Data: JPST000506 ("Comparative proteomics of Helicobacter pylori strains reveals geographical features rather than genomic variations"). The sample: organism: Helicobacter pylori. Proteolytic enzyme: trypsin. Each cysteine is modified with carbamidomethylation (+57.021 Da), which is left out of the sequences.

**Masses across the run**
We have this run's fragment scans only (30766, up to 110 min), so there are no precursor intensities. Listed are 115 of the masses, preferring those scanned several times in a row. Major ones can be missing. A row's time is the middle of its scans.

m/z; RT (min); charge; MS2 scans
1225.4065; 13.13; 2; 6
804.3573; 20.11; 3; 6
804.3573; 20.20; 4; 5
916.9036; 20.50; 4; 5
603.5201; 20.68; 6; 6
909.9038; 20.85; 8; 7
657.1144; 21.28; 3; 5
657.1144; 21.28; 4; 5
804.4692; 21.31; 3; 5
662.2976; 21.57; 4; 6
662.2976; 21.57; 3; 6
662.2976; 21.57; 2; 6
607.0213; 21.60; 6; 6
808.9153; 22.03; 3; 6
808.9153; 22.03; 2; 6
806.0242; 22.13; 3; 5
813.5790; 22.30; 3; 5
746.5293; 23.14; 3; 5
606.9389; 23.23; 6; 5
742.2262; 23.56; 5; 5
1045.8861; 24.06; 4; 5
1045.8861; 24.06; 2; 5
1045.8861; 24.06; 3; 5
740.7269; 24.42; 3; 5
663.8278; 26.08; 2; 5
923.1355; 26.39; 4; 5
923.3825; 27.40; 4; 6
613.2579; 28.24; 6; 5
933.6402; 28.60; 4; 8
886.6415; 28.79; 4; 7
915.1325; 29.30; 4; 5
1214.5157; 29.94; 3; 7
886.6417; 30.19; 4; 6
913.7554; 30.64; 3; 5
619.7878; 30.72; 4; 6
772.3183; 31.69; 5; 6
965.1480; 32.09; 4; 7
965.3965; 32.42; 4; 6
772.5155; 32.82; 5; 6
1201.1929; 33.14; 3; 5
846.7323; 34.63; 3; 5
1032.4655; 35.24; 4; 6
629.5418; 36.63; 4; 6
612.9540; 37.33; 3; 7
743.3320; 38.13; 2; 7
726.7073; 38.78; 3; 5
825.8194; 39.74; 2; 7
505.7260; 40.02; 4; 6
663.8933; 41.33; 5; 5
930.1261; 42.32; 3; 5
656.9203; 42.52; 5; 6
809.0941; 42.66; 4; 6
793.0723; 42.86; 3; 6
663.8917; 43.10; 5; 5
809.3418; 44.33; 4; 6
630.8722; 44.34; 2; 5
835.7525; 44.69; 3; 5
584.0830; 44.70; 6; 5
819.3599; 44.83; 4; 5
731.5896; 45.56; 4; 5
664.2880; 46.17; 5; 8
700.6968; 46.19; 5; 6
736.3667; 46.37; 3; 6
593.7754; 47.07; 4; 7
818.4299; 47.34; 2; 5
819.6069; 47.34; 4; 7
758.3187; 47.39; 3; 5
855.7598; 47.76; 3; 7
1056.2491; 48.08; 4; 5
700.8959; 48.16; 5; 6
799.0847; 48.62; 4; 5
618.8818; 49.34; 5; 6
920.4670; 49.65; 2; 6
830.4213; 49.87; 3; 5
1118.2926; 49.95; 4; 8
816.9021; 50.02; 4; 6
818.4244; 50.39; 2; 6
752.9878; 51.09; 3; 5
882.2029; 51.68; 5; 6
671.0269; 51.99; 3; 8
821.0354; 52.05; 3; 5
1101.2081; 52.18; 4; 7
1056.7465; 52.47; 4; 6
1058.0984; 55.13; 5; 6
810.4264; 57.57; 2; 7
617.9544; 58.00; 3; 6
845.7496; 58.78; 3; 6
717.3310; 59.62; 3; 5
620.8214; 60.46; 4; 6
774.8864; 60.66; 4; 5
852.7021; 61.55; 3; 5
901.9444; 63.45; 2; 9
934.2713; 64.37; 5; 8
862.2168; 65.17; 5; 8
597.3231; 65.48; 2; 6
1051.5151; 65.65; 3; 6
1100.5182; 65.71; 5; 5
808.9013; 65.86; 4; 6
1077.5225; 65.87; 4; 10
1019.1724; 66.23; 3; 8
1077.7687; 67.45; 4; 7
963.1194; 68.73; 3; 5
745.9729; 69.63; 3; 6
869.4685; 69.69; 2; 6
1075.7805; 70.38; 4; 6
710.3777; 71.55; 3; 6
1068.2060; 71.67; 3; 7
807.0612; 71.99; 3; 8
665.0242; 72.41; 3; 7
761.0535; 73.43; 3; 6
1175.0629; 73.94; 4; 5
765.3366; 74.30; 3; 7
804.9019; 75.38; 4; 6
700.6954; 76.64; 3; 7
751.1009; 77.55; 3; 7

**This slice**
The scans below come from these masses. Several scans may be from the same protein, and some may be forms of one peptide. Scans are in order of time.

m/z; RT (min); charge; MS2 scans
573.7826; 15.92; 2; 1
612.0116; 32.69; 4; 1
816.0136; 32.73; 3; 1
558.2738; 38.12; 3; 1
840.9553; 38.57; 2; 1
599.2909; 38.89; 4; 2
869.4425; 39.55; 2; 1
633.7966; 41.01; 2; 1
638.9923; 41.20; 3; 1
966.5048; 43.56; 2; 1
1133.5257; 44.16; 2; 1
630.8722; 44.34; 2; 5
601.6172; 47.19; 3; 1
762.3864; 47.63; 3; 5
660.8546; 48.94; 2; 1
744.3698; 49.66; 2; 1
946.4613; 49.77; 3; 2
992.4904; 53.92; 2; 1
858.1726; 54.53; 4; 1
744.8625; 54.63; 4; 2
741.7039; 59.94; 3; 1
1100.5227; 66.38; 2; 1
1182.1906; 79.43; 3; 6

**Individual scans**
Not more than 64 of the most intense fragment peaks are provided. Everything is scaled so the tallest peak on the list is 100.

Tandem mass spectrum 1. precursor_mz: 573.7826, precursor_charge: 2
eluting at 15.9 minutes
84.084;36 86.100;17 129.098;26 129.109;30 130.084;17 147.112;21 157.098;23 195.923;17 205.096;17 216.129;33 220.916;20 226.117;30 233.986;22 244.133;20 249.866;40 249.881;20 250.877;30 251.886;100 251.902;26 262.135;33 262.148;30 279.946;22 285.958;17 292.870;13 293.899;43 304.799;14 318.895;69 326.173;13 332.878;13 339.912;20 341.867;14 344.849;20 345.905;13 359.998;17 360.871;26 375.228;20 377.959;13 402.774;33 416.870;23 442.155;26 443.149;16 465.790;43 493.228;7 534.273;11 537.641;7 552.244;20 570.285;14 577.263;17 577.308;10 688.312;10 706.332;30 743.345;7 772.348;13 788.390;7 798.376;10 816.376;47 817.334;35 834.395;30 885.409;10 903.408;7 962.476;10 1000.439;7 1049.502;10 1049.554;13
Candidates:
1) PSKQESDLDK 0.99
Protein: SPOR domain-containing protein (F7218_00255, A0A7K1NY59)
Marked peaks: 130.084 is y1-NH3, 147.112 is y1, 157.098 is a2, 244.133 is y2-H2O, 262.135 is y2, 375.228 is y3, 570.285 is b5, 577.263 is y5, 688.312 is y6-H2O, 706.332 is y6, 772.348 is b7, 816.376 is y7-H2O, 817.334 is y7-NH3, 834.395 is y7, 885.409 is b8, 962.476 is y8, 1000.439 is b9, 1049.502 is y9

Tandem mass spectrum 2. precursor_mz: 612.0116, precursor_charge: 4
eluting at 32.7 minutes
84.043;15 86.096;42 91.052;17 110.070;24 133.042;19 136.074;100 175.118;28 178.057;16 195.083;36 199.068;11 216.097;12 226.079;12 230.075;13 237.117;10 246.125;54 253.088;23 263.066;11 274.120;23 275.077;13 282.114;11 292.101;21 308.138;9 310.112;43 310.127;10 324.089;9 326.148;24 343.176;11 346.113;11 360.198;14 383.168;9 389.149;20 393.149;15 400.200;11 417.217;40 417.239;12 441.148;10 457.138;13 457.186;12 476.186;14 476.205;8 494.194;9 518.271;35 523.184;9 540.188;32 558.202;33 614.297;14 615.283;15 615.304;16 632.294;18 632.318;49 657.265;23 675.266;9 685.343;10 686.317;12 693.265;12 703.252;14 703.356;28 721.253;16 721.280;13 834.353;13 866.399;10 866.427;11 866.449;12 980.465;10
Candidates:
1) GHDM[Oxidation]TYICLDNENYANTGGQR 0.99
Protein: PorB subunit of pyruvate:flavodoxin oxidoreductase (porB, O68224)
Marked peaks: 84.043 is Imm-E-H2O, 86.096 is Imm-L/I, 110.070 is Imm-H, 133.042 is Imm-C(cam), 136.074 is Imm-Y, 175.118 is y1, 195.083 is b2, 216.097 is NT internal, 230.075 is DN internal, 246.125 is IC-CO internal, 253.088 is HD internal, 263.066 is DM[Oxidation] internal, 274.120 is IC internal, 282.114 is a3, 292.101 is b3-H2O, 308.138 is y6-NH3++, 310.112 is b3, 343.176 is y3-NH3, 360.198 is y3, 389.149 is CLD internal, 393.149 is b4-CH4SO, 400.200 is y4-NH3, 417.217 is y4, 457.138 is b4, 494.194 is b5-CH4SO, 518.271 is y5, 540.188 is b5-H2O, 558.202 is b5, 614.297 is y6-H2O, 615.283 is y6-NH3, 632.318 is y6, 657.265 is b6-CH4SO, 685.343 is y7-H2O, 686.317 is y7-NH3, 693.265 is a6, 703.252 is b6-H2O, 703.356 is y7, 721.253 is b6, 834.353 is b7, 866.399 is y8, 980.465 is y9

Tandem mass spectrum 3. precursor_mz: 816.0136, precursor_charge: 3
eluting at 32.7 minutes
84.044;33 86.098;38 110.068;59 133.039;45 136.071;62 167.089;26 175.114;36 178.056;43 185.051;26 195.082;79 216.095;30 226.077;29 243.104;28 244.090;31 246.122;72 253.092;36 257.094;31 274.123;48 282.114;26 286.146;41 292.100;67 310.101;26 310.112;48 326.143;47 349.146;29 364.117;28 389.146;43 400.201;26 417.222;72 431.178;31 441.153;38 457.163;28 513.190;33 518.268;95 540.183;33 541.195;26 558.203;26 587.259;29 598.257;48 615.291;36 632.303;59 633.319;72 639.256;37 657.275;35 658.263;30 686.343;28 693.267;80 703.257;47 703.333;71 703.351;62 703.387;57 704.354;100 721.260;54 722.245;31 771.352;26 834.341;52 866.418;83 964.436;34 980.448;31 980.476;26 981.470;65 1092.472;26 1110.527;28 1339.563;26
Candidates:
1) GHDM[Oxidation]TYICLDNEN[Deamidated]YANTGGQR 0.40
2) GHDM[Oxidation]TYICLDN[Deamidated]ENYANTGGQR 0.35
3) GHDM[Oxidation]TYICLDNENYANTGGQR isolated at M+1 0.20
Protein: PorB subunit of pyruvate:flavodoxin oxidoreductase (porB, O68224)
Marked peaks, assuming the first: 84.044 is Imm-E-H2O, 86.098 is Imm-L/I, 167.089 is a2, 175.114 is y1, 195.082 is b2, 216.095 is NT internal, 244.090 is NE internal, 253.092 is HD internal, 274.123 is IC internal, 282.114 is a3, 286.146 is y2-NH3, 292.100 is b3-H2O, 310.112 is b3, 349.146 is YAN internal, 364.117 is DM[Oxidation]T internal, 389.146 is CLD internal, 400.201 is y4-NH3, 417.222 is y4, 457.163 is b4, 518.268 is y5, 540.183 is b5-H2O, 558.203 is b5, 615.291 is y6-NH3, 632.303 is y6, 686.343 is y7-NH3, 693.267 is a6, 703.257 is b6-H2O, 703.351 is y7, 721.260 is b6, 834.341 is b7, 866.418 is y8, 964.436 is y9-NH3, 981.470 is y9, 1092.472 is y10-H2O, 1339.563 is y12

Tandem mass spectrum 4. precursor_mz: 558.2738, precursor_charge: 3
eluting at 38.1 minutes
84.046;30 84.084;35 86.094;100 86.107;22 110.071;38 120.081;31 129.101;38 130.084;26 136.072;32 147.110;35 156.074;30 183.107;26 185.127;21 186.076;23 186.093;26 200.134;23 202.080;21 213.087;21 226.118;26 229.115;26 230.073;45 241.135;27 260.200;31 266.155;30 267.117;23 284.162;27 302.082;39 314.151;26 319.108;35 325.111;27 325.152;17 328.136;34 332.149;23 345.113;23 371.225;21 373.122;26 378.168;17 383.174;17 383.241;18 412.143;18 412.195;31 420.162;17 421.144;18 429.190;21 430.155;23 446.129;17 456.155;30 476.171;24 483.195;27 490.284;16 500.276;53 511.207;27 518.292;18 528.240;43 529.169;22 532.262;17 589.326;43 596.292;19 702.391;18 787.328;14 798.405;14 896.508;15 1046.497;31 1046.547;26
Candidates:
1) NAGADVVGGDDLAEEIK 0.99
Protein: Large ribosomal subunit protein uL1 (rplA, P56029)
Marked peaks: 84.046 is Imm-E-H2O, 84.084 is Imm-K-NH3, 86.094 is Imm-L/I, 129.101 is y1-H2O, 130.084 is y1-NH3, 147.110 is y1, 186.093 is b2, 260.200 is y2, 314.151 is b4, 345.113 is GGDD internal, 371.225 is y3-H2O, 412.143 is b5-NH3, 429.190 is b5, 500.276 is y4-H2O, 511.207 is b6-NH3, 518.292 is y4, 528.240 is b6, 589.326 is y5, 702.391 is y6, 1046.497 is y10

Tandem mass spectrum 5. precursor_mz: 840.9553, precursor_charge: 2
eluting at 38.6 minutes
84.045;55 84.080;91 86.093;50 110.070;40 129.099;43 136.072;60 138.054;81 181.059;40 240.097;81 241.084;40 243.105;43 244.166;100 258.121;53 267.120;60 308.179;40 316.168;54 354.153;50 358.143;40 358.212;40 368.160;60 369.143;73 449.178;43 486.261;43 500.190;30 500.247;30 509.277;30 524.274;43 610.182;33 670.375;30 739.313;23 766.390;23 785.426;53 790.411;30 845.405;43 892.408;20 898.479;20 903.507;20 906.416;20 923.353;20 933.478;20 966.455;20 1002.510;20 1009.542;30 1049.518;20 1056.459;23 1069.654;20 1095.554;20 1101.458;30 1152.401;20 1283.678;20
Candidates:
1) IGLNQQEIDAIQNPK 0.99
Protein: DEAD-box ATP-dependent RNA helicase RhpA (rhpA, O25029)
Marked peaks: 84.045 is Imm-E-H2O, 84.080 is Imm-K-NH3, 86.093 is a1, 244.166 is y2, 358.212 is y3, 486.261 is y4, 509.277 is b5-NH3, 670.375 is y6, 766.390 is b7-NH3, 785.426 is y7, 898.479 is y8, 1009.542 is y9-H2O, 1283.678 is y11

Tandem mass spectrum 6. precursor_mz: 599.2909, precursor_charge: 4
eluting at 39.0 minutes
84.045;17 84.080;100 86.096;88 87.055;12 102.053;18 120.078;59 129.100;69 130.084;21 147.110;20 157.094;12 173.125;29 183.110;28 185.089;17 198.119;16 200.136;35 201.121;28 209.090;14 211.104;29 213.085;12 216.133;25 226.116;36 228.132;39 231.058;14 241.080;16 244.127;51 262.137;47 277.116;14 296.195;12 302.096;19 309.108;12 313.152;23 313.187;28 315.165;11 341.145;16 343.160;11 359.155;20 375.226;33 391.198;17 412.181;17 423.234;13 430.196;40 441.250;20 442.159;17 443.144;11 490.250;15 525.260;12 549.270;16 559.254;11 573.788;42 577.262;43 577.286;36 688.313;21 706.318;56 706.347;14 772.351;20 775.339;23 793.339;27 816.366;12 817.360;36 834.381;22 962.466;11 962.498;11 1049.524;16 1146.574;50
Relative to scan 1, this peptide measures about 1247.58 Da heavier. The peaks in common include that scan's y1, y2, y3, y7, y8 and y9.
Candidates:
1) KDDAFESLNLDPSKQESDLDK 0.99
Protein: SPOR domain-containing protein (F7218_00255, A0A7K1NY59)
Marked peaks: 84.045 is Imm-E-H2O, 84.080 is Imm-K-NH3, 86.096 is Imm-L/I, 87.055 is Imm-N, 102.053 is Imm-E, 120.078 is Imm-F, 129.100 is y1-H2O, 130.084 is y1-NH3, 147.110 is y1, 157.094 is PS-CO internal, 173.125 is SL-CO internal, 183.110 is SL-H2O internal, 185.089 is PS internal, 200.136 is LN-CO internal, 201.121 is SL internal, 213.085 is DP internal, 216.133 is a2, 226.116 is b2-H2O, 228.132 is LN internal, 231.058 is DD internal, 244.127 is b2, 262.137 is y2, 277.116 is FE internal, 302.096 is DDA internal, 313.187 is PSK internal, 315.165 is SLN internal, 341.145 is b3-H2O, 343.160 is NLD internal, 359.155 is b3, 375.226 is y3, 412.181 is b4-H2O, 430.196 is b4, 441.250 is PSKQ internal, 490.250 is y4, 525.260 is y9++, 549.270 is a5, 559.254 is b5-H2O, 573.788 is y10++, 577.262 is b5, 577.286 is y5, 688.313 is b6-H2O, 706.318 is b6, 772.351 is b14-NH3++, 775.339 is b7-H2O, 793.339 is b7, 816.366 is y7-H2O, 817.360 is y7-NH3, 834.381 is y7, 962.466 is y8, 1049.524 is y9, 1146.574 is y10

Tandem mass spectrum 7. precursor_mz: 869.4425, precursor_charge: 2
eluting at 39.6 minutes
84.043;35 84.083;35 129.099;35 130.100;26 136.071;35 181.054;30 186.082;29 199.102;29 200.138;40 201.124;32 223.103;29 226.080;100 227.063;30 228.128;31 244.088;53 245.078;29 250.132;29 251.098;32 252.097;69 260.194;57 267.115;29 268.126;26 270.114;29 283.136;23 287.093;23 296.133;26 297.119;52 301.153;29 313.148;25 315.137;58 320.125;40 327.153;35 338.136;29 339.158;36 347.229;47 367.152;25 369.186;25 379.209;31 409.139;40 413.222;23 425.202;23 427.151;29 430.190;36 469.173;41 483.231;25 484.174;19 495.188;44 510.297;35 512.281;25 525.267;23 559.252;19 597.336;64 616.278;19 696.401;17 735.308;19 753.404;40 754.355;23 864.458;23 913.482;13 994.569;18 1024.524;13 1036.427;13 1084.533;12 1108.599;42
Candidates:
1) ENAESVNLQGVSYSLK 0.99
Protein: Hemolysin (F7218_05725, A0A1Q2RUL0)
Marked peaks: 84.043 is Imm-E-H2O, 84.083 is Imm-K-NH3, 226.080 is b2-H2O, 227.063 is b2-NH3, 244.088 is b2, 260.194 is y2, 297.119 is b3-H2O, 301.153 is SVN internal, 315.137 is b3, 320.125 is SYS-H2O internal, 338.136 is SYS internal, 347.229 is y3, 413.222 is NLQG internal, 427.151 is b4-NH3, 430.190 is ESVN internal, 510.297 is y4, 597.336 is y5, 696.401 is y6, 753.404 is y7, 864.458 is y8-NH3, 994.569 is y9, 1108.599 is y10

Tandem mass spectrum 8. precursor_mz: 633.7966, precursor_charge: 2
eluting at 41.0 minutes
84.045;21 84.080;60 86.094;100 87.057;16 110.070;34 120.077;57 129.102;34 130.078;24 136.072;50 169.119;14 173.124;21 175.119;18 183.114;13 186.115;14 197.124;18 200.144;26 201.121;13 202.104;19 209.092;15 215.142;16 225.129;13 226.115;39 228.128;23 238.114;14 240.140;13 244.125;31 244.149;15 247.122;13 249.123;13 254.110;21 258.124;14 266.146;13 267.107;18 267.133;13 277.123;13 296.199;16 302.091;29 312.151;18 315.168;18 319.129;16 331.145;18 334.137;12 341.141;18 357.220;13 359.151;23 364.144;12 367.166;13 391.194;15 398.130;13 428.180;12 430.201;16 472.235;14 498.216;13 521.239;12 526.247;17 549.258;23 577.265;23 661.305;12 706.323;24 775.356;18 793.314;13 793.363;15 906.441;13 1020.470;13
Compared with scan 6, this peptide measures about 1127.56 Da lighter. Shared peaks include scan 6's b2, b3, b4, b5 and b6.
Candidates:
1) KDDAFESLNLD 0.99
Protein: SPOR domain-containing protein (F7218_00255, A0A7K1NY59)
Marked peaks: 84.045 is Imm-E-H2O, 84.080 is Imm-K-NH3, 86.094 is Imm-L/I, 87.057 is Imm-N, 226.115 is b2-H2O, 244.125 is b2, 247.122 is y2, 315.168 is SLN internal, 334.137 is DAF internal, 341.141 is b3-H2O, 359.151 is b3, 430.201 is b4, 577.265 is b5, 706.323 is b6, 775.356 is b7-H2O, 793.314 is b7, 906.441 is b8, 1020.470 is b9

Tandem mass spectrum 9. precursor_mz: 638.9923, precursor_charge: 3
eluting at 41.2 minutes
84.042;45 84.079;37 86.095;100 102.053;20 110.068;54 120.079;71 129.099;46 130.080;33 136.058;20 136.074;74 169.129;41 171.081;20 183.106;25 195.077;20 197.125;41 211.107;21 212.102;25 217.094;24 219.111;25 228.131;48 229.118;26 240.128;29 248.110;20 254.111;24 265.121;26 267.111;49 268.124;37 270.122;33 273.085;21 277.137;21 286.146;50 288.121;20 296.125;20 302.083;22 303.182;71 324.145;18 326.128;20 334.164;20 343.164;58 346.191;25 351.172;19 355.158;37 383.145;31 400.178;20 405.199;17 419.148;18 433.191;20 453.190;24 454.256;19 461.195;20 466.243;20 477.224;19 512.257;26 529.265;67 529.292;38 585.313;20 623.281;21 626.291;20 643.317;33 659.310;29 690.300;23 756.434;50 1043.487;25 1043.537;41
Candidates:
1) LNDLGYPVGTELNPEQR 0.90
Protein: a variant or close relative of DNA-directed RNA polymerase subunit alpha (rpoA, P56001)
Marked peaks: 84.042 is Imm-E-H2O, 86.095 is Imm-L/I, 102.053 is Imm-E, 136.074 is Imm-Y, 211.107 is b2-NH3, 228.131 is b2, 286.146 is y2-NH3, 288.121 is GTE internal, 303.182 is y2, 326.128 is b3-NH3, 343.164 is b3, 355.158 is PEQ internal, 400.178 is NDLG internal, 512.257 is y4-NH3, 529.265 is y4, 626.291 is y5-NH3, 643.317 is y5, 659.310 is b6-NH3, 1043.487 is y9

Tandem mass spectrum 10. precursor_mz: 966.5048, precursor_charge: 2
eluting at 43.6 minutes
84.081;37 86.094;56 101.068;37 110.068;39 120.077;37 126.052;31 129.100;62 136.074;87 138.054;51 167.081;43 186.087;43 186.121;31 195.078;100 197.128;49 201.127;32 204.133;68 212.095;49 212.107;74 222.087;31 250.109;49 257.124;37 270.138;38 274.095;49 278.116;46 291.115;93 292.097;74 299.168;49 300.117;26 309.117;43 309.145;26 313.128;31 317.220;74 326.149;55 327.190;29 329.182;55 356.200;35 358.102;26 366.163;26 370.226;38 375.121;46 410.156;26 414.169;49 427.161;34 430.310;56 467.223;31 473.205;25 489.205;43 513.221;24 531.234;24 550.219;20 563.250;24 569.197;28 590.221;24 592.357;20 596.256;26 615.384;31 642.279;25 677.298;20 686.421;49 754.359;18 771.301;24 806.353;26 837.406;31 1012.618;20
Candidates:
1) NPNYNSEAVQVASQILGK 0.90
Protein: Outer membrane protein (EC547_01180, A0AB37V0J1)
Marked peaks: 84.081 is Imm-K-NH3, 86.094 is Imm-L/I, 129.100 is y1-H2O, 136.074 is Imm-Y, 186.121 is y2-H2O, 195.078 is b2-NH3, 204.133 is y2, 212.107 is b2, 299.168 is AVQ internal, 309.117 is b3-NH3, 317.220 is y3, 326.149 is b3, 329.182 is SQI internal, 430.310 is y4, 489.205 is b4

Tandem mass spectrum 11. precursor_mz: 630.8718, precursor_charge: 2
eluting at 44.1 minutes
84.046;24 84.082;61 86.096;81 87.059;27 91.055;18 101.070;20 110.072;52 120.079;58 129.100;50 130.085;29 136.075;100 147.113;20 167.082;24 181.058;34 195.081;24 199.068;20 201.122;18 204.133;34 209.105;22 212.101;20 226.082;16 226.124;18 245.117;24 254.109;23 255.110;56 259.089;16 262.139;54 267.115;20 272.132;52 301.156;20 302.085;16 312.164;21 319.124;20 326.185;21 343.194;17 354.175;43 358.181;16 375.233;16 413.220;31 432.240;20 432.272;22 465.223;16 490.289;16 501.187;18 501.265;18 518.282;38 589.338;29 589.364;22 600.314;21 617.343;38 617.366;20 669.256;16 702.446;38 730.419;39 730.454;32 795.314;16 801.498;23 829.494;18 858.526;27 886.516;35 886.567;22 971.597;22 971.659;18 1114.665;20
Candidates:
1) DRVFVLVGLDK 0.99
Protein: LPP20 lipoprotein (lpp20, P0A0V0)
Marked peaks: 84.082 is Imm-K-NH3, 86.096 is Imm-L/I, 120.079 is Imm-F, 129.100 is y1-H2O, 130.085 is y1-NH3, 147.113 is y1, 245.117 is y2-NH3, 255.110 is b2-NH3, 262.139 is y2, 272.132 is b2, 354.175 is b3-NH3, 375.233 is y3, 432.240 is y4, 501.265 is b4-NH3, 518.282 is b4, 589.338 is a5, 600.314 is b5-NH3, 617.343 is b5, 730.419 is b6, 801.498 is a7, 829.494 is b7, 858.526 is a8, 886.516 is b8, 971.597 is y9-H2O, 1114.665 is b10

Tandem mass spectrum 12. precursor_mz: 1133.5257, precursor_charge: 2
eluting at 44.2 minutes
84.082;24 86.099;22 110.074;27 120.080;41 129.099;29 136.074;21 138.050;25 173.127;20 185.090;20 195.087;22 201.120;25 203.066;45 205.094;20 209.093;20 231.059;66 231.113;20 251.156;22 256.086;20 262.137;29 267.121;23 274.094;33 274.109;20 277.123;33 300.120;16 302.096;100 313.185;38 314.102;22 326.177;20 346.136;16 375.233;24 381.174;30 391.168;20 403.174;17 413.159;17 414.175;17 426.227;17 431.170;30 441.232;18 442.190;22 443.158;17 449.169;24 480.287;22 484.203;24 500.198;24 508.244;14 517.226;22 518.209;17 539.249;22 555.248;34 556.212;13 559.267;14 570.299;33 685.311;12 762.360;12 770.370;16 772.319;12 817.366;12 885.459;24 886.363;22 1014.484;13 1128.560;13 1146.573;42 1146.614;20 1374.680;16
Relative to scan 6, the neutral mass is about 128.10 Da lighter. Shared peaks include scan 6's y2, y3 and y10. Moved by the same mass: that scan's b3 to 231.059 (b2 here), b4 to 302.096 (b3 here), b5 to 449.169 (b4 here).
Candidates:
1) DDAFESLNLDPSKQESDLDK 0.90
Protein: SPOR domain-containing protein (F7218_00255, A0A7K1NY59)
Marked peaks: 84.082 is Imm-K-NH3, 86.099 is Imm-L/I, 120.080 is Imm-F, 203.066 is a2, 231.059 is b2, 262.137 is y2, 274.109 is a3, 300.120 is DPS internal, 302.096 is b3, 313.185 is PSK internal, 326.177 is LDP internal, 375.233 is y3, 431.170 is b4-H2O, 449.169 is b4, 559.267 is y5-H2O, 570.299 is PSKQE internal, 772.319 is b14-NH3++, 817.366 is y7-NH3, 1128.560 is y10-H2O, 1146.573 is y10, 1374.680 is y12

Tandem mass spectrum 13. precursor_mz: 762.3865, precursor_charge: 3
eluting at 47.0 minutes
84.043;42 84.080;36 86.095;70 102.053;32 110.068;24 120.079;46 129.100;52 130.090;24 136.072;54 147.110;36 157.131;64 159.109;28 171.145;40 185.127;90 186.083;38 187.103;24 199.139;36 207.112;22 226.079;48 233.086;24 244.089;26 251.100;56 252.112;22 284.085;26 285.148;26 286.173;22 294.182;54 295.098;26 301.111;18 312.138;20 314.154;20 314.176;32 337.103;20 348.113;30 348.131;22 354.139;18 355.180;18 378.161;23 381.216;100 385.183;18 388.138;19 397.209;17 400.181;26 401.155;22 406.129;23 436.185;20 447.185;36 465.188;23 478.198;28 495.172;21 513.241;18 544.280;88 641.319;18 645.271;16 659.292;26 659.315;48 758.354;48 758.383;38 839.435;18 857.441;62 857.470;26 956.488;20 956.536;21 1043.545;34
Candidates:
1) ALVGQDSSLENQSVVVDYSFK 0.99
Protein: DNA-directed RNA polymerase subunit alpha (rpoA, P56001)
Marked peaks: 84.043 is Imm-E-H2O, 84.080 is Imm-K-NH3, 86.095 is Imm-L/I, 102.053 is Imm-E, 120.079 is Imm-F, 129.100 is y1-H2O, 130.090 is y1-NH3, 147.110 is y1, 157.131 is a2, 185.127 is b2, 286.173 is SVV internal, 294.182 is y2, 301.111 is GQD internal, 314.176 is VVD internal, 378.161 is VDY internal, 381.216 is y3, 400.181 is VGQD internal, 544.280 is y4, 659.292 is y5, 758.354 is b8, 758.383 is y6, 839.435 is y7-H2O, 857.441 is y7, 956.488 is y8, 1043.545 is y9

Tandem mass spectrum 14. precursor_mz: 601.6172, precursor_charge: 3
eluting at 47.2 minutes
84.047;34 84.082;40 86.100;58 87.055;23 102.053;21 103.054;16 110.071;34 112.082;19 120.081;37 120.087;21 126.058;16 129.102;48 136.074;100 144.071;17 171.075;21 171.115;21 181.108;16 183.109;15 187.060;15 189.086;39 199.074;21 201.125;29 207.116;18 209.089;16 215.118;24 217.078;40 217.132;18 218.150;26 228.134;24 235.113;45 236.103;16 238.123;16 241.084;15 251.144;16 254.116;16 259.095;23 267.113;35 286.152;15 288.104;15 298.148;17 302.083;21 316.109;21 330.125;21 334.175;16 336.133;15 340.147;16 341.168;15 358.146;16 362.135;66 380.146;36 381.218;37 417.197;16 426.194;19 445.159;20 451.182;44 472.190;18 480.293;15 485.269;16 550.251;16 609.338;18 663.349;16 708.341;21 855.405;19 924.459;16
Candidates:
1) DTYAVISEDAEEVYAK 0.99
Protein: Malate:quinone oxidoreductase (mqo, O24913)
Marked peaks: 84.047 is Imm-E-H2O, 84.082 is Imm-K-NH3, 102.053 is Imm-E, 129.102 is y1-H2O, 136.074 is Imm-Y, 189.086 is a2, 199.074 is b2-H2O, 201.125 is y2-NH3, 217.078 is b2, 218.150 is y2, 334.175 is YAV internal, 362.135 is b3-H2O, 380.146 is b3, 381.218 is y3, 445.159 is EDAE internal, 451.182 is b4, 480.293 is y4, 550.251 is b5, 609.338 is y5, 663.349 is b6, 924.459 is y8

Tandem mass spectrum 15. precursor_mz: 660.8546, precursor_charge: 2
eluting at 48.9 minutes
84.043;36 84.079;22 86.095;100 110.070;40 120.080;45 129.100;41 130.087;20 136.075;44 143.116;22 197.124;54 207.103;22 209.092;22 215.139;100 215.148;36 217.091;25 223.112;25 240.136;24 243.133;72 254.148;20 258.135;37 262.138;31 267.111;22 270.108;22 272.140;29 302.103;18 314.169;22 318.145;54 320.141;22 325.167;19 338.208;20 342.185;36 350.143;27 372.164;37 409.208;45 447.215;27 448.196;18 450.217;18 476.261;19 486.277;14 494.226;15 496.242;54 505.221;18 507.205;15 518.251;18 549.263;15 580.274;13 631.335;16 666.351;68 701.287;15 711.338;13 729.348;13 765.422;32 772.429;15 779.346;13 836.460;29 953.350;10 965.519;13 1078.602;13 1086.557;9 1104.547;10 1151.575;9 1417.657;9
Candidates:
1) EILEAVGISFDK 0.99
Protein: Small ribosomal subunit protein uS13 (rpsM, P56020)
Marked peaks: 84.043 is Imm-E-H2O, 84.079 is Imm-K-NH3, 86.095 is Imm-L/I, 120.080 is Imm-F, 130.087 is y1-NH3, 215.139 is a2, 243.133 is b2, 262.138 is y2, 314.169 is LEA internal, 325.167 is y6-NH3++, 338.208 is b3-H2O, 350.143 is SFD internal, 409.208 is y3, 496.242 is y4, 666.351 is y6, 765.422 is y7, 836.460 is y8, 965.519 is y9, 1078.602 is y10

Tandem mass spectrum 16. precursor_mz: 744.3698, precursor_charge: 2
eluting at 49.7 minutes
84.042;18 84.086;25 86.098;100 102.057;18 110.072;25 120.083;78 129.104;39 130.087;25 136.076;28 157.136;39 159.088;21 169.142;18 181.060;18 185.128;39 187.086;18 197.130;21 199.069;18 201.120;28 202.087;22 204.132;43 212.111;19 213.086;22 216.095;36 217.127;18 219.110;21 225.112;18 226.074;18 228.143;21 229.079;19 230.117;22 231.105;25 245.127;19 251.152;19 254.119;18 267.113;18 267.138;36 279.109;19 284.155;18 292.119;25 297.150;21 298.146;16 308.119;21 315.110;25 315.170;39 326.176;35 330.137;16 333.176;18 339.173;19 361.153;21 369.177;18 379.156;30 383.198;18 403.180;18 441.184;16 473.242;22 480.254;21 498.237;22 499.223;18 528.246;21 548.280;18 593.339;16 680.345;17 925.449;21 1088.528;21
Candidates:
1) ALSQYMNSLFEGK 0.99
Protein: Chemotaxis protein (HK440_01740, A0AAE7ASB1)
Marked peaks: 84.042 is Imm-E-H2O, 86.098 is Imm-L/I, 102.057 is Imm-E, 120.083 is Imm-F, 129.104 is y1-H2O, 130.087 is y1-NH3, 136.076 is Imm-Y, 157.136 is a2, 185.128 is b2, 204.132 is y2, 315.170 is y3-H2O, 333.176 is y3, 361.153 is SQY-H2O internal, 379.156 is SQY internal, 383.198 is b4-NH3, 480.254 is y4, 593.339 is y5, 680.345 is y6, 925.449 is y8, 1088.528 is y9

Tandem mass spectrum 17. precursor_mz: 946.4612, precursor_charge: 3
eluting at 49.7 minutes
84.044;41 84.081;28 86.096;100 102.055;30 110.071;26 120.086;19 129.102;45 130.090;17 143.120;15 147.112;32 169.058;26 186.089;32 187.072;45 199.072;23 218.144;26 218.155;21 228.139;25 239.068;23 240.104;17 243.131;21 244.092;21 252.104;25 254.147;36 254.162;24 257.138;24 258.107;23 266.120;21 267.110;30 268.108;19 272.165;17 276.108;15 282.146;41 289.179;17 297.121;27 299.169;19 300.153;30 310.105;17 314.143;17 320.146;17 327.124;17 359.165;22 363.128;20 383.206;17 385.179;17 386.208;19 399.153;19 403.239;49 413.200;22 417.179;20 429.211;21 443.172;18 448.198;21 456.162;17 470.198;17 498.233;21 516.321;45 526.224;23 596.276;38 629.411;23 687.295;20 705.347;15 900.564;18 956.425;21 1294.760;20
Candidates:
1) EGLENAQESM[Oxidation]QYFHQETGLLLNAAK 0.90
Protein: Hemolysin (F7218_05725, A0A1Q2RUL0)
Marked peaks: 84.044 is Imm-E-H2O, 84.081 is Imm-K-NH3, 86.096 is Imm-L/I, 102.055 is a1, 110.071 is Imm-H, 129.102 is y1-H2O, 130.090 is y1-NH3, 147.112 is y1, 169.058 is b2-H2O, 186.089 is NA internal, 187.072 is b2, 218.155 is y2, 228.139 is LN internal, 240.104 is QE-H2O internal, 244.092 is EN internal, 258.107 is QE internal, 272.165 is a3, 276.108 is M[Oxidation]Q internal, 282.146 is b3-H2O, 289.179 is y3, 300.153 is b3, 359.165 is QET internal, 386.208 is y4-NH3, 403.239 is y4, 413.200 is FHQ internal, 429.211 is b4, 448.198 is YFH internal, 516.321 is y5, 526.224 is b5-NH3, 596.276 is b6-H2O, 629.411 is y6, 900.564 is y9, 1294.760 is y12

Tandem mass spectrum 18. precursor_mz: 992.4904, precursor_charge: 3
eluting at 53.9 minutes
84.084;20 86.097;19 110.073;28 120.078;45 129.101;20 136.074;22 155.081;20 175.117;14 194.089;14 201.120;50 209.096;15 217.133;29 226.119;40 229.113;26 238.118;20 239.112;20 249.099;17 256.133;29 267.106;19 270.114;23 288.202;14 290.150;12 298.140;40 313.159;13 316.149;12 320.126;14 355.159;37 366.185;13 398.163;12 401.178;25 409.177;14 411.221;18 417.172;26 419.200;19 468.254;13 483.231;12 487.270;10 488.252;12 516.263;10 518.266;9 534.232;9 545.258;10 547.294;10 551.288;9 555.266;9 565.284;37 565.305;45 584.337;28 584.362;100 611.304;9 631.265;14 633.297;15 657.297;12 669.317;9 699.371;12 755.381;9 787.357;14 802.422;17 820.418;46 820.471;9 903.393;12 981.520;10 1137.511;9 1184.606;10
Candidates:
1) DLSLPQEASNYLASSQSGSNNIDPQALR 0.90
Protein: a variant or close relative of SH3 domain-containing protein (HG562_00415, A0AAE7TRY4)
Marked peaks: 86.097 is Imm-L/I, 136.074 is Imm-Y, 175.117 is y1, 201.120 is a2, 229.113 is b2, 288.202 is y2, 298.140 is b3-H2O, 316.149 is b3, 355.159 is PQE internal, 411.221 is b4-H2O, 555.266 is y10-H2O++, 584.362 is y5, 699.371 is y6, 787.357 is y15++, 1184.606 is y11

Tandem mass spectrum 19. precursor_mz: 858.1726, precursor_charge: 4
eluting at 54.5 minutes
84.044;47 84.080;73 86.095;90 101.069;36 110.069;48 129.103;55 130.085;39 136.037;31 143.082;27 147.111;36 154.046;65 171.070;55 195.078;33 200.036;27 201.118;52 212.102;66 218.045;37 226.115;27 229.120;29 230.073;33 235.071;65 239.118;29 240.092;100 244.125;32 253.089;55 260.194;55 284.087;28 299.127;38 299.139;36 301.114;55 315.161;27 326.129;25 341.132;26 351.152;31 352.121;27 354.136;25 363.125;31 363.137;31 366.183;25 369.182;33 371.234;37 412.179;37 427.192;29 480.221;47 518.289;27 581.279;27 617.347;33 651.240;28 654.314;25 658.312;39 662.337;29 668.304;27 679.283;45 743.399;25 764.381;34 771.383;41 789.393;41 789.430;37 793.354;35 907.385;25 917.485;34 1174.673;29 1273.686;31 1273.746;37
Candidates:
1) SM[Oxidation]QQEANDIQTNTHDINSIVGSIKGDVEELK 0.90
Protein: Hemolysin (F7218_05725, A0A1Q2RUL0)
Marked peaks: 84.044 is Imm-E-H2O, 84.080 is Imm-K-NH3, 86.095 is Imm-L/I, 101.069 is Imm-Q, 110.069 is Imm-H, 129.103 is y1-H2O, 130.085 is y1-NH3, 147.111 is y1, 226.115 is VGS-H2O internal, 235.071 is b2, 244.125 is VGS internal, 260.194 is y2, 299.127 is b3-CH4SO, 301.114 is AND internal, 315.161 is INS internal, 354.136 is THD internal, 363.137 is b3, 371.234 is y3-H2O, 427.192 is b4-CH4SO, 480.221 is HDIN internal, 617.347 is y5, 771.383 is y7-H2O, 789.393 is y7, 917.485 is y8, 1273.686 is y12

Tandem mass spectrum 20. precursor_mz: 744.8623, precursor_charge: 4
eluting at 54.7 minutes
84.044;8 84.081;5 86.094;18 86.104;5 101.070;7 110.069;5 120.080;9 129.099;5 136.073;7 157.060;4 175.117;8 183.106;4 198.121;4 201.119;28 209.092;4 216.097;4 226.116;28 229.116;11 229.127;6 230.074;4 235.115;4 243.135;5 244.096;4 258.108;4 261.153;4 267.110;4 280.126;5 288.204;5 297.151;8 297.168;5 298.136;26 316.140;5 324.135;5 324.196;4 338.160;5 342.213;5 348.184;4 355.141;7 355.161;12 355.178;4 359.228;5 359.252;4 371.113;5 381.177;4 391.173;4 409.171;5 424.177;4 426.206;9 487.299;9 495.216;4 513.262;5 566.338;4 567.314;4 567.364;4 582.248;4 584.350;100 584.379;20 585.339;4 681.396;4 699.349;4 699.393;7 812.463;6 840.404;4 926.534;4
Candidates:
1) DLSLPQEASN[Deamidated]YLASSQSGSNNIDPQALR 0.30
2) DLSLPQEASNYLASSQSGSN[Deamidated]NIDPQALR 0.20
3) DLSLPQEASNYLASSQSGSNN[Deamidated]IDPQALR 0.15
4) DLSLPQEASNYLASSQSGSNNIDPQALR isolated at M+1 0.10
Protein: a variant or close relative of SH3 domain-containing protein (HG562_00415, A0AAE7TRY4), if the peptide is right
Marked peaks, assuming the first: 84.044 is Imm-E-H2O, 86.094 is Imm-L/I, 101.070 is Imm-Q, 136.073 is Imm-Y, 175.117 is y1, 198.121 is PQ-CO internal, 201.119 is a2, 216.097 is SQ internal, 226.116 is PQ internal, 229.116 is b2, 258.108 is QE internal, 288.204 is y2, 297.151 is PQA internal, 298.136 is b3-H2O, 316.140 is b3, 342.213 is y3-NH3, 355.161 is PQE internal, 359.228 is y3, 487.299 is y4, 567.314 is y5-NH3, 584.350 is y5, 699.393 is y6, 812.463 is y7, 926.534 is y8

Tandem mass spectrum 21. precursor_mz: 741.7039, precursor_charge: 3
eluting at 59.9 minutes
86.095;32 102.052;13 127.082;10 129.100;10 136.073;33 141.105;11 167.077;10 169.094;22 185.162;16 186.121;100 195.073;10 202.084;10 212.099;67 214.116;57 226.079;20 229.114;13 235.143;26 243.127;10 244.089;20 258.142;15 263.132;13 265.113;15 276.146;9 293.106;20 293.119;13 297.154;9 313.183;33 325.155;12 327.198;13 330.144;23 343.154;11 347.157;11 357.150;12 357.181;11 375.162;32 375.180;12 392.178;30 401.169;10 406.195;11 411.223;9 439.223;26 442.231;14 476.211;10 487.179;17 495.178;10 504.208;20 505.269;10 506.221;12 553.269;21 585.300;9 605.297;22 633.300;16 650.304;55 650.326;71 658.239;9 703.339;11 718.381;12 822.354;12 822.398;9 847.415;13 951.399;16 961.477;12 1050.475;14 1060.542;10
Candidates:
1) NVVYEIENVLVEGDPNYEK 0.99
Protein: a variant or close relative of DNA-directed RNA polymerase subunit alpha (rpoA, P56001)
Marked peaks: 86.095 is Imm-L/I, 102.052 is Imm-E, 129.100 is y1-H2O, 136.073 is Imm-Y, 186.121 is a2, 212.099 is PN internal, 214.116 is b2, 226.079 is EN-H2O internal, 229.114 is VE internal, 244.089 is EN internal, 258.142 is y2-H2O, 276.146 is y2, 293.119 is YE internal, 313.183 is b3, 327.198 is NVL internal, 357.181 is IEN internal, 375.162 is PNY internal, 392.178 is VYE internal, 401.169 is VEGD internal, 406.195 is YEI internal, 439.223 is y3, 476.211 is y8++, 504.208 is PNYE internal, 505.269 is VYEI internal, 553.269 is y4, 605.297 is b5, 633.300 is y5-NH3, 650.304 is y5, 718.381 is b6, 822.354 is y7, 847.415 is b7, 951.399 is y8, 961.477 is b8, 1050.475 is y9, 1060.542 is b9

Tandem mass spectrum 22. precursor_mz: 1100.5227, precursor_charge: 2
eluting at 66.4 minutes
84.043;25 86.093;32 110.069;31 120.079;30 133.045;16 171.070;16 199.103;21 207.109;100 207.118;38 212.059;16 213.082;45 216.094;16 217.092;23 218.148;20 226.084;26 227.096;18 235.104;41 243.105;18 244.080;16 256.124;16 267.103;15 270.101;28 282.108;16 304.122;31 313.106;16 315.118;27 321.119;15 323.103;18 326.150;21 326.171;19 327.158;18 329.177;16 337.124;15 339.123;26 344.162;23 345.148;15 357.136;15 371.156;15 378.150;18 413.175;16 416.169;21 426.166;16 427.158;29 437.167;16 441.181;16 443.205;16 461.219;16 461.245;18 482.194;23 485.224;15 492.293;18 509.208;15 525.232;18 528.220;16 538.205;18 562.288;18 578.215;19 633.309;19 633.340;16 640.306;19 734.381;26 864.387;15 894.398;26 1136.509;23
Candidates:
1) [Gln->pyro-Glu]-QDEAKSAGADVVGGDDLAEEIK 0.60
Protein: a variant or close relative of Large ribosomal subunit protein uL1 (rplA, P56029), if the peptide is right
Marked peaks: 84.043 is a1, 86.093 is Imm-L/I, 427.158 is b4, 528.220 is b11++, 538.205 is b5-NH3, 1136.509 is b12-H2O

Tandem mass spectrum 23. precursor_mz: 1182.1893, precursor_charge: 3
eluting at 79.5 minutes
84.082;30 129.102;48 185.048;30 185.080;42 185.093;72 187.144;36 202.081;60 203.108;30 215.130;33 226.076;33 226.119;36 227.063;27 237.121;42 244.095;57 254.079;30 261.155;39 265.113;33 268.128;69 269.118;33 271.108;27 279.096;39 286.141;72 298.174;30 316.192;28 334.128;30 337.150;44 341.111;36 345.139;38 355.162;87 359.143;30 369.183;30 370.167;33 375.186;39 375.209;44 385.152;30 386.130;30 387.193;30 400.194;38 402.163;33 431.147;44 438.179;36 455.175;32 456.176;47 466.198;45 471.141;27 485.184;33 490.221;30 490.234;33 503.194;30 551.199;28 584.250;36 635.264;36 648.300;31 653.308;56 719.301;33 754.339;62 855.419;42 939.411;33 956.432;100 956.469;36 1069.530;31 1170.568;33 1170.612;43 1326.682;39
Candidates: unknown

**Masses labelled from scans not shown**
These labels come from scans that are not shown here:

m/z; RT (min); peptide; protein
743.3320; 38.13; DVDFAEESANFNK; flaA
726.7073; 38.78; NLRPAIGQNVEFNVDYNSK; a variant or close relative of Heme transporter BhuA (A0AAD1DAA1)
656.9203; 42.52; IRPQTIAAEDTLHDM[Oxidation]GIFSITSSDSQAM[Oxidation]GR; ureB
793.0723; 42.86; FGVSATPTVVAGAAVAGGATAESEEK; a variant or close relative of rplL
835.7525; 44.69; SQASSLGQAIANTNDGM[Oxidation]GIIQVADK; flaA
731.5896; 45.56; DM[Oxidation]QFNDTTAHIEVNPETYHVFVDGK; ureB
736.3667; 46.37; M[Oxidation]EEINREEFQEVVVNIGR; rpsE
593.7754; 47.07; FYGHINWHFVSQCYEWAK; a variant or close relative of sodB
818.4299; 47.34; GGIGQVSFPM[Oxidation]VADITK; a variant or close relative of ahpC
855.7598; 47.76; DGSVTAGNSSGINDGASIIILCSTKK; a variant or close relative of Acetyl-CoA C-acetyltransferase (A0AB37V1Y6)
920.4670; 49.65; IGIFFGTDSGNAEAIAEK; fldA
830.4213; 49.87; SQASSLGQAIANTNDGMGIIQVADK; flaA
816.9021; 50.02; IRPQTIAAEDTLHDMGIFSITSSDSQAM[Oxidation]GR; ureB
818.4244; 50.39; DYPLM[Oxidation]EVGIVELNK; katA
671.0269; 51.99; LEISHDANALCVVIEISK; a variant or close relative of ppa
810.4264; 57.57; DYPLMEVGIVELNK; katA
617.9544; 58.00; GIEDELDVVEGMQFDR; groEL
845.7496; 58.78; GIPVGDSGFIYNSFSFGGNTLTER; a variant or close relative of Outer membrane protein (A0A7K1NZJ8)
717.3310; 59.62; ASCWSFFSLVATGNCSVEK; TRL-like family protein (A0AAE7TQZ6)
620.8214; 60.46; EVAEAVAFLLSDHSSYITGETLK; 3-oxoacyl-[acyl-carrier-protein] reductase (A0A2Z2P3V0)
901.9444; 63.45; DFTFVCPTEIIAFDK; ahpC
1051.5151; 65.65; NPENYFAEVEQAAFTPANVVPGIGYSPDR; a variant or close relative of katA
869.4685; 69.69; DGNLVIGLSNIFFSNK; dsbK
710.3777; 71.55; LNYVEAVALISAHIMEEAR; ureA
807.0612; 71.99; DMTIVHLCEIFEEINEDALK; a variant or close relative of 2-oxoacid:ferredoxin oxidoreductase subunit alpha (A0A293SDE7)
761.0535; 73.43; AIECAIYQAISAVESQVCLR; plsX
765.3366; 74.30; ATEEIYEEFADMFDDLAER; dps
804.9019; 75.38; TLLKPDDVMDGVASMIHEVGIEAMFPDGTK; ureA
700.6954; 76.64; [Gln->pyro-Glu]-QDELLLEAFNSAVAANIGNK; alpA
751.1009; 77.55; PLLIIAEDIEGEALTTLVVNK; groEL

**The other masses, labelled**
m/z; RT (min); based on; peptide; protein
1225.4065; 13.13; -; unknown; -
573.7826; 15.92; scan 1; PSKQESDLDK; SPOR domain-containing protein (A0A7K1NY59)
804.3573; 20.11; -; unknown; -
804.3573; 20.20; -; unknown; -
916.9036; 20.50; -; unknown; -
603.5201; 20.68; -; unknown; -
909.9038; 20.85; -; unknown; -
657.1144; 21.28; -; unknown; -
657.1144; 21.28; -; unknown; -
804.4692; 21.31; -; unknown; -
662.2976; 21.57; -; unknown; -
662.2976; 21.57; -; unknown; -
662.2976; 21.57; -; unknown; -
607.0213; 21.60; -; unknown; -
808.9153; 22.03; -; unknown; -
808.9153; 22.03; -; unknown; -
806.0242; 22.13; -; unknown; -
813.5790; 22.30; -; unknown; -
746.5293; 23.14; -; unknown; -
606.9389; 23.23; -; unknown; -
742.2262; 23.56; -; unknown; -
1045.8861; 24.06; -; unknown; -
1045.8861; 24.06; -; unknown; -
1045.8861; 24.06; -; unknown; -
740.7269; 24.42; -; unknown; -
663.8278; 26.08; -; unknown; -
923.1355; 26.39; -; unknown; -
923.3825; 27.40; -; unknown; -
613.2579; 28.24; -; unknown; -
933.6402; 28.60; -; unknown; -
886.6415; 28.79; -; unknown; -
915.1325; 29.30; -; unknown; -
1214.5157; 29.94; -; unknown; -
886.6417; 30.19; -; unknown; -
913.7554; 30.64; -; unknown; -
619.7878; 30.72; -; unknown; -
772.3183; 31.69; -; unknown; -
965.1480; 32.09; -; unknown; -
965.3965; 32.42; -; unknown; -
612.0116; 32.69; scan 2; GHDM[Oxidation]TYICLDNENYANTGGQR; porB
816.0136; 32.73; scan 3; GHDM[Oxidation]TYICLDNEN[Deamidated]YANTGGQR (modification uncertain); porB
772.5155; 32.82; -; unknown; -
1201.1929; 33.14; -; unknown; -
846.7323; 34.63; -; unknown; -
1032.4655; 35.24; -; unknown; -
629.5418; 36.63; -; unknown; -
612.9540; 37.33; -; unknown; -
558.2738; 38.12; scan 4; NAGADVVGGDDLAEEIK; rplA
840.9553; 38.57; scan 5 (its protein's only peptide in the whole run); IGLNQQEIDAIQNPK; rhpA (rests on one peptide)
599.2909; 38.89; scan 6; KDDAFESLNLDPSKQESDLDK; SPOR domain-containing protein (A0A7K1NY59)
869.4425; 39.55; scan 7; ENAESVNLQGVSYSLK; Hemolysin (A0A1Q2RUL0)
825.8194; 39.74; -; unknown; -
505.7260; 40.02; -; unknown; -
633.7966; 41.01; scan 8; KDDAFESLNLD; SPOR domain-containing protein (A0A7K1NY59)
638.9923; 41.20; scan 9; LNDLGYPVGTELNPEQR; a variant or close relative of rpoA
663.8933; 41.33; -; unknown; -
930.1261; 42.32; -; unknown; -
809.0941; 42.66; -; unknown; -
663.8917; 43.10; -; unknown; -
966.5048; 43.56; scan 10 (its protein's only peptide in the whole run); NPNYNSEAVQVASQILGK; Outer membrane protein (A0AB37V0J1) (rests on one peptide)
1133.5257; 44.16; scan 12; DDAFESLNLDPSKQESDLDK; SPOR domain-containing protein (A0A7K1NY59)
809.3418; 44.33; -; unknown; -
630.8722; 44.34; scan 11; DRVFVLVGLDK; lpp20
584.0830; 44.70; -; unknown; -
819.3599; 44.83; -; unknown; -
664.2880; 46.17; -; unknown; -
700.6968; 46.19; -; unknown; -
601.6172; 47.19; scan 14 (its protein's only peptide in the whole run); DTYAVISEDAEEVYAK; mqo (rests on one peptide)
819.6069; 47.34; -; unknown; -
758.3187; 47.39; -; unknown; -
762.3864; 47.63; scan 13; ALVGQDSSLENQSVVVDYSFK; rpoA
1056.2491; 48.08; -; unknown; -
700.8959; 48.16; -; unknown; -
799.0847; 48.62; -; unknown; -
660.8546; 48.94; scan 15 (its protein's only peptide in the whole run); EILEAVGISFDK; rpsM (rests on one peptide)
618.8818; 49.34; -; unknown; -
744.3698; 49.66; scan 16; ALSQYMNSLFEGK; Chemotaxis protein (A0AAE7ASB1)
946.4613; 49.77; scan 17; EGLENAQESM[Oxidation]QYFHQETGLLLNAAK; Hemolysin (A0A1Q2RUL0)
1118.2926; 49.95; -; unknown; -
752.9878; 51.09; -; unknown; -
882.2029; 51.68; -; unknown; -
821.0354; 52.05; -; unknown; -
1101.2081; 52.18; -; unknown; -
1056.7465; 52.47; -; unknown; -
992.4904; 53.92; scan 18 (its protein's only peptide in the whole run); DLSLPQEASNYLASSQSGSNNIDPQALR; a variant or close relative of SH3 domain-containing protein (A0AAE7TRY4) (rests on one peptide)
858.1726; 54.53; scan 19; SM[Oxidation]QQEANDIQTNTHDINSIVGSIKGDVEELK; Hemolysin (A0A1Q2RUL0)
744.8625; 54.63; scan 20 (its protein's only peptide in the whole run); DLSLPQEASN[Deamidated]YLASSQSGSNNIDPQALR (only a guess); a variant or close relative of SH3 domain-containing protein (A0AAE7TRY4), if the peptide is right (rests on one peptide)
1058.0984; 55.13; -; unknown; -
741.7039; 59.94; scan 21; NVVYEIENVLVEGDPNYEK; a variant or close relative of rpoA
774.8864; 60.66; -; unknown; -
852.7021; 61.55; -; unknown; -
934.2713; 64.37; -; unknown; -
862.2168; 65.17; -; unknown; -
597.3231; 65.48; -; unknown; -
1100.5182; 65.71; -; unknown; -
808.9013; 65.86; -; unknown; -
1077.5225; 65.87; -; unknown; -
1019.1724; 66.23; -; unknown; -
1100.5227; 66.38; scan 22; [Gln->pyro-Glu]-QDEAKSAGADVVGGDDLAEEIK (uncertain); a variant or close relative of rplA, if the peptide is right
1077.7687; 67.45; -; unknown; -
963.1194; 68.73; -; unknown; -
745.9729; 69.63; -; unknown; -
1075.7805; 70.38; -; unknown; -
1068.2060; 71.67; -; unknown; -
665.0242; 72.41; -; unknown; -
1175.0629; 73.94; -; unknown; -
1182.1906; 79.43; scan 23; unknown; -

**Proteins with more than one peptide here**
- Scans 1, 6, 8 and 12: 4 peptides of SPOR domain-containing protein (F7218_00255, A0A7K1NY59). These scans cover residues 72-92 of its 269 residues.
- Scans 7, 17 and 19: 3 peptides of Hemolysin (F7218_05725, A0A1Q2RUL0). These scans cover residues 70-85, 122-146 and 252-282 of its 433 residues.
- Scans 9, 13 and 21: 3 peptides of DNA-directed RNA polymerase subunit alpha (rpoA, P56001) or of its close relatives.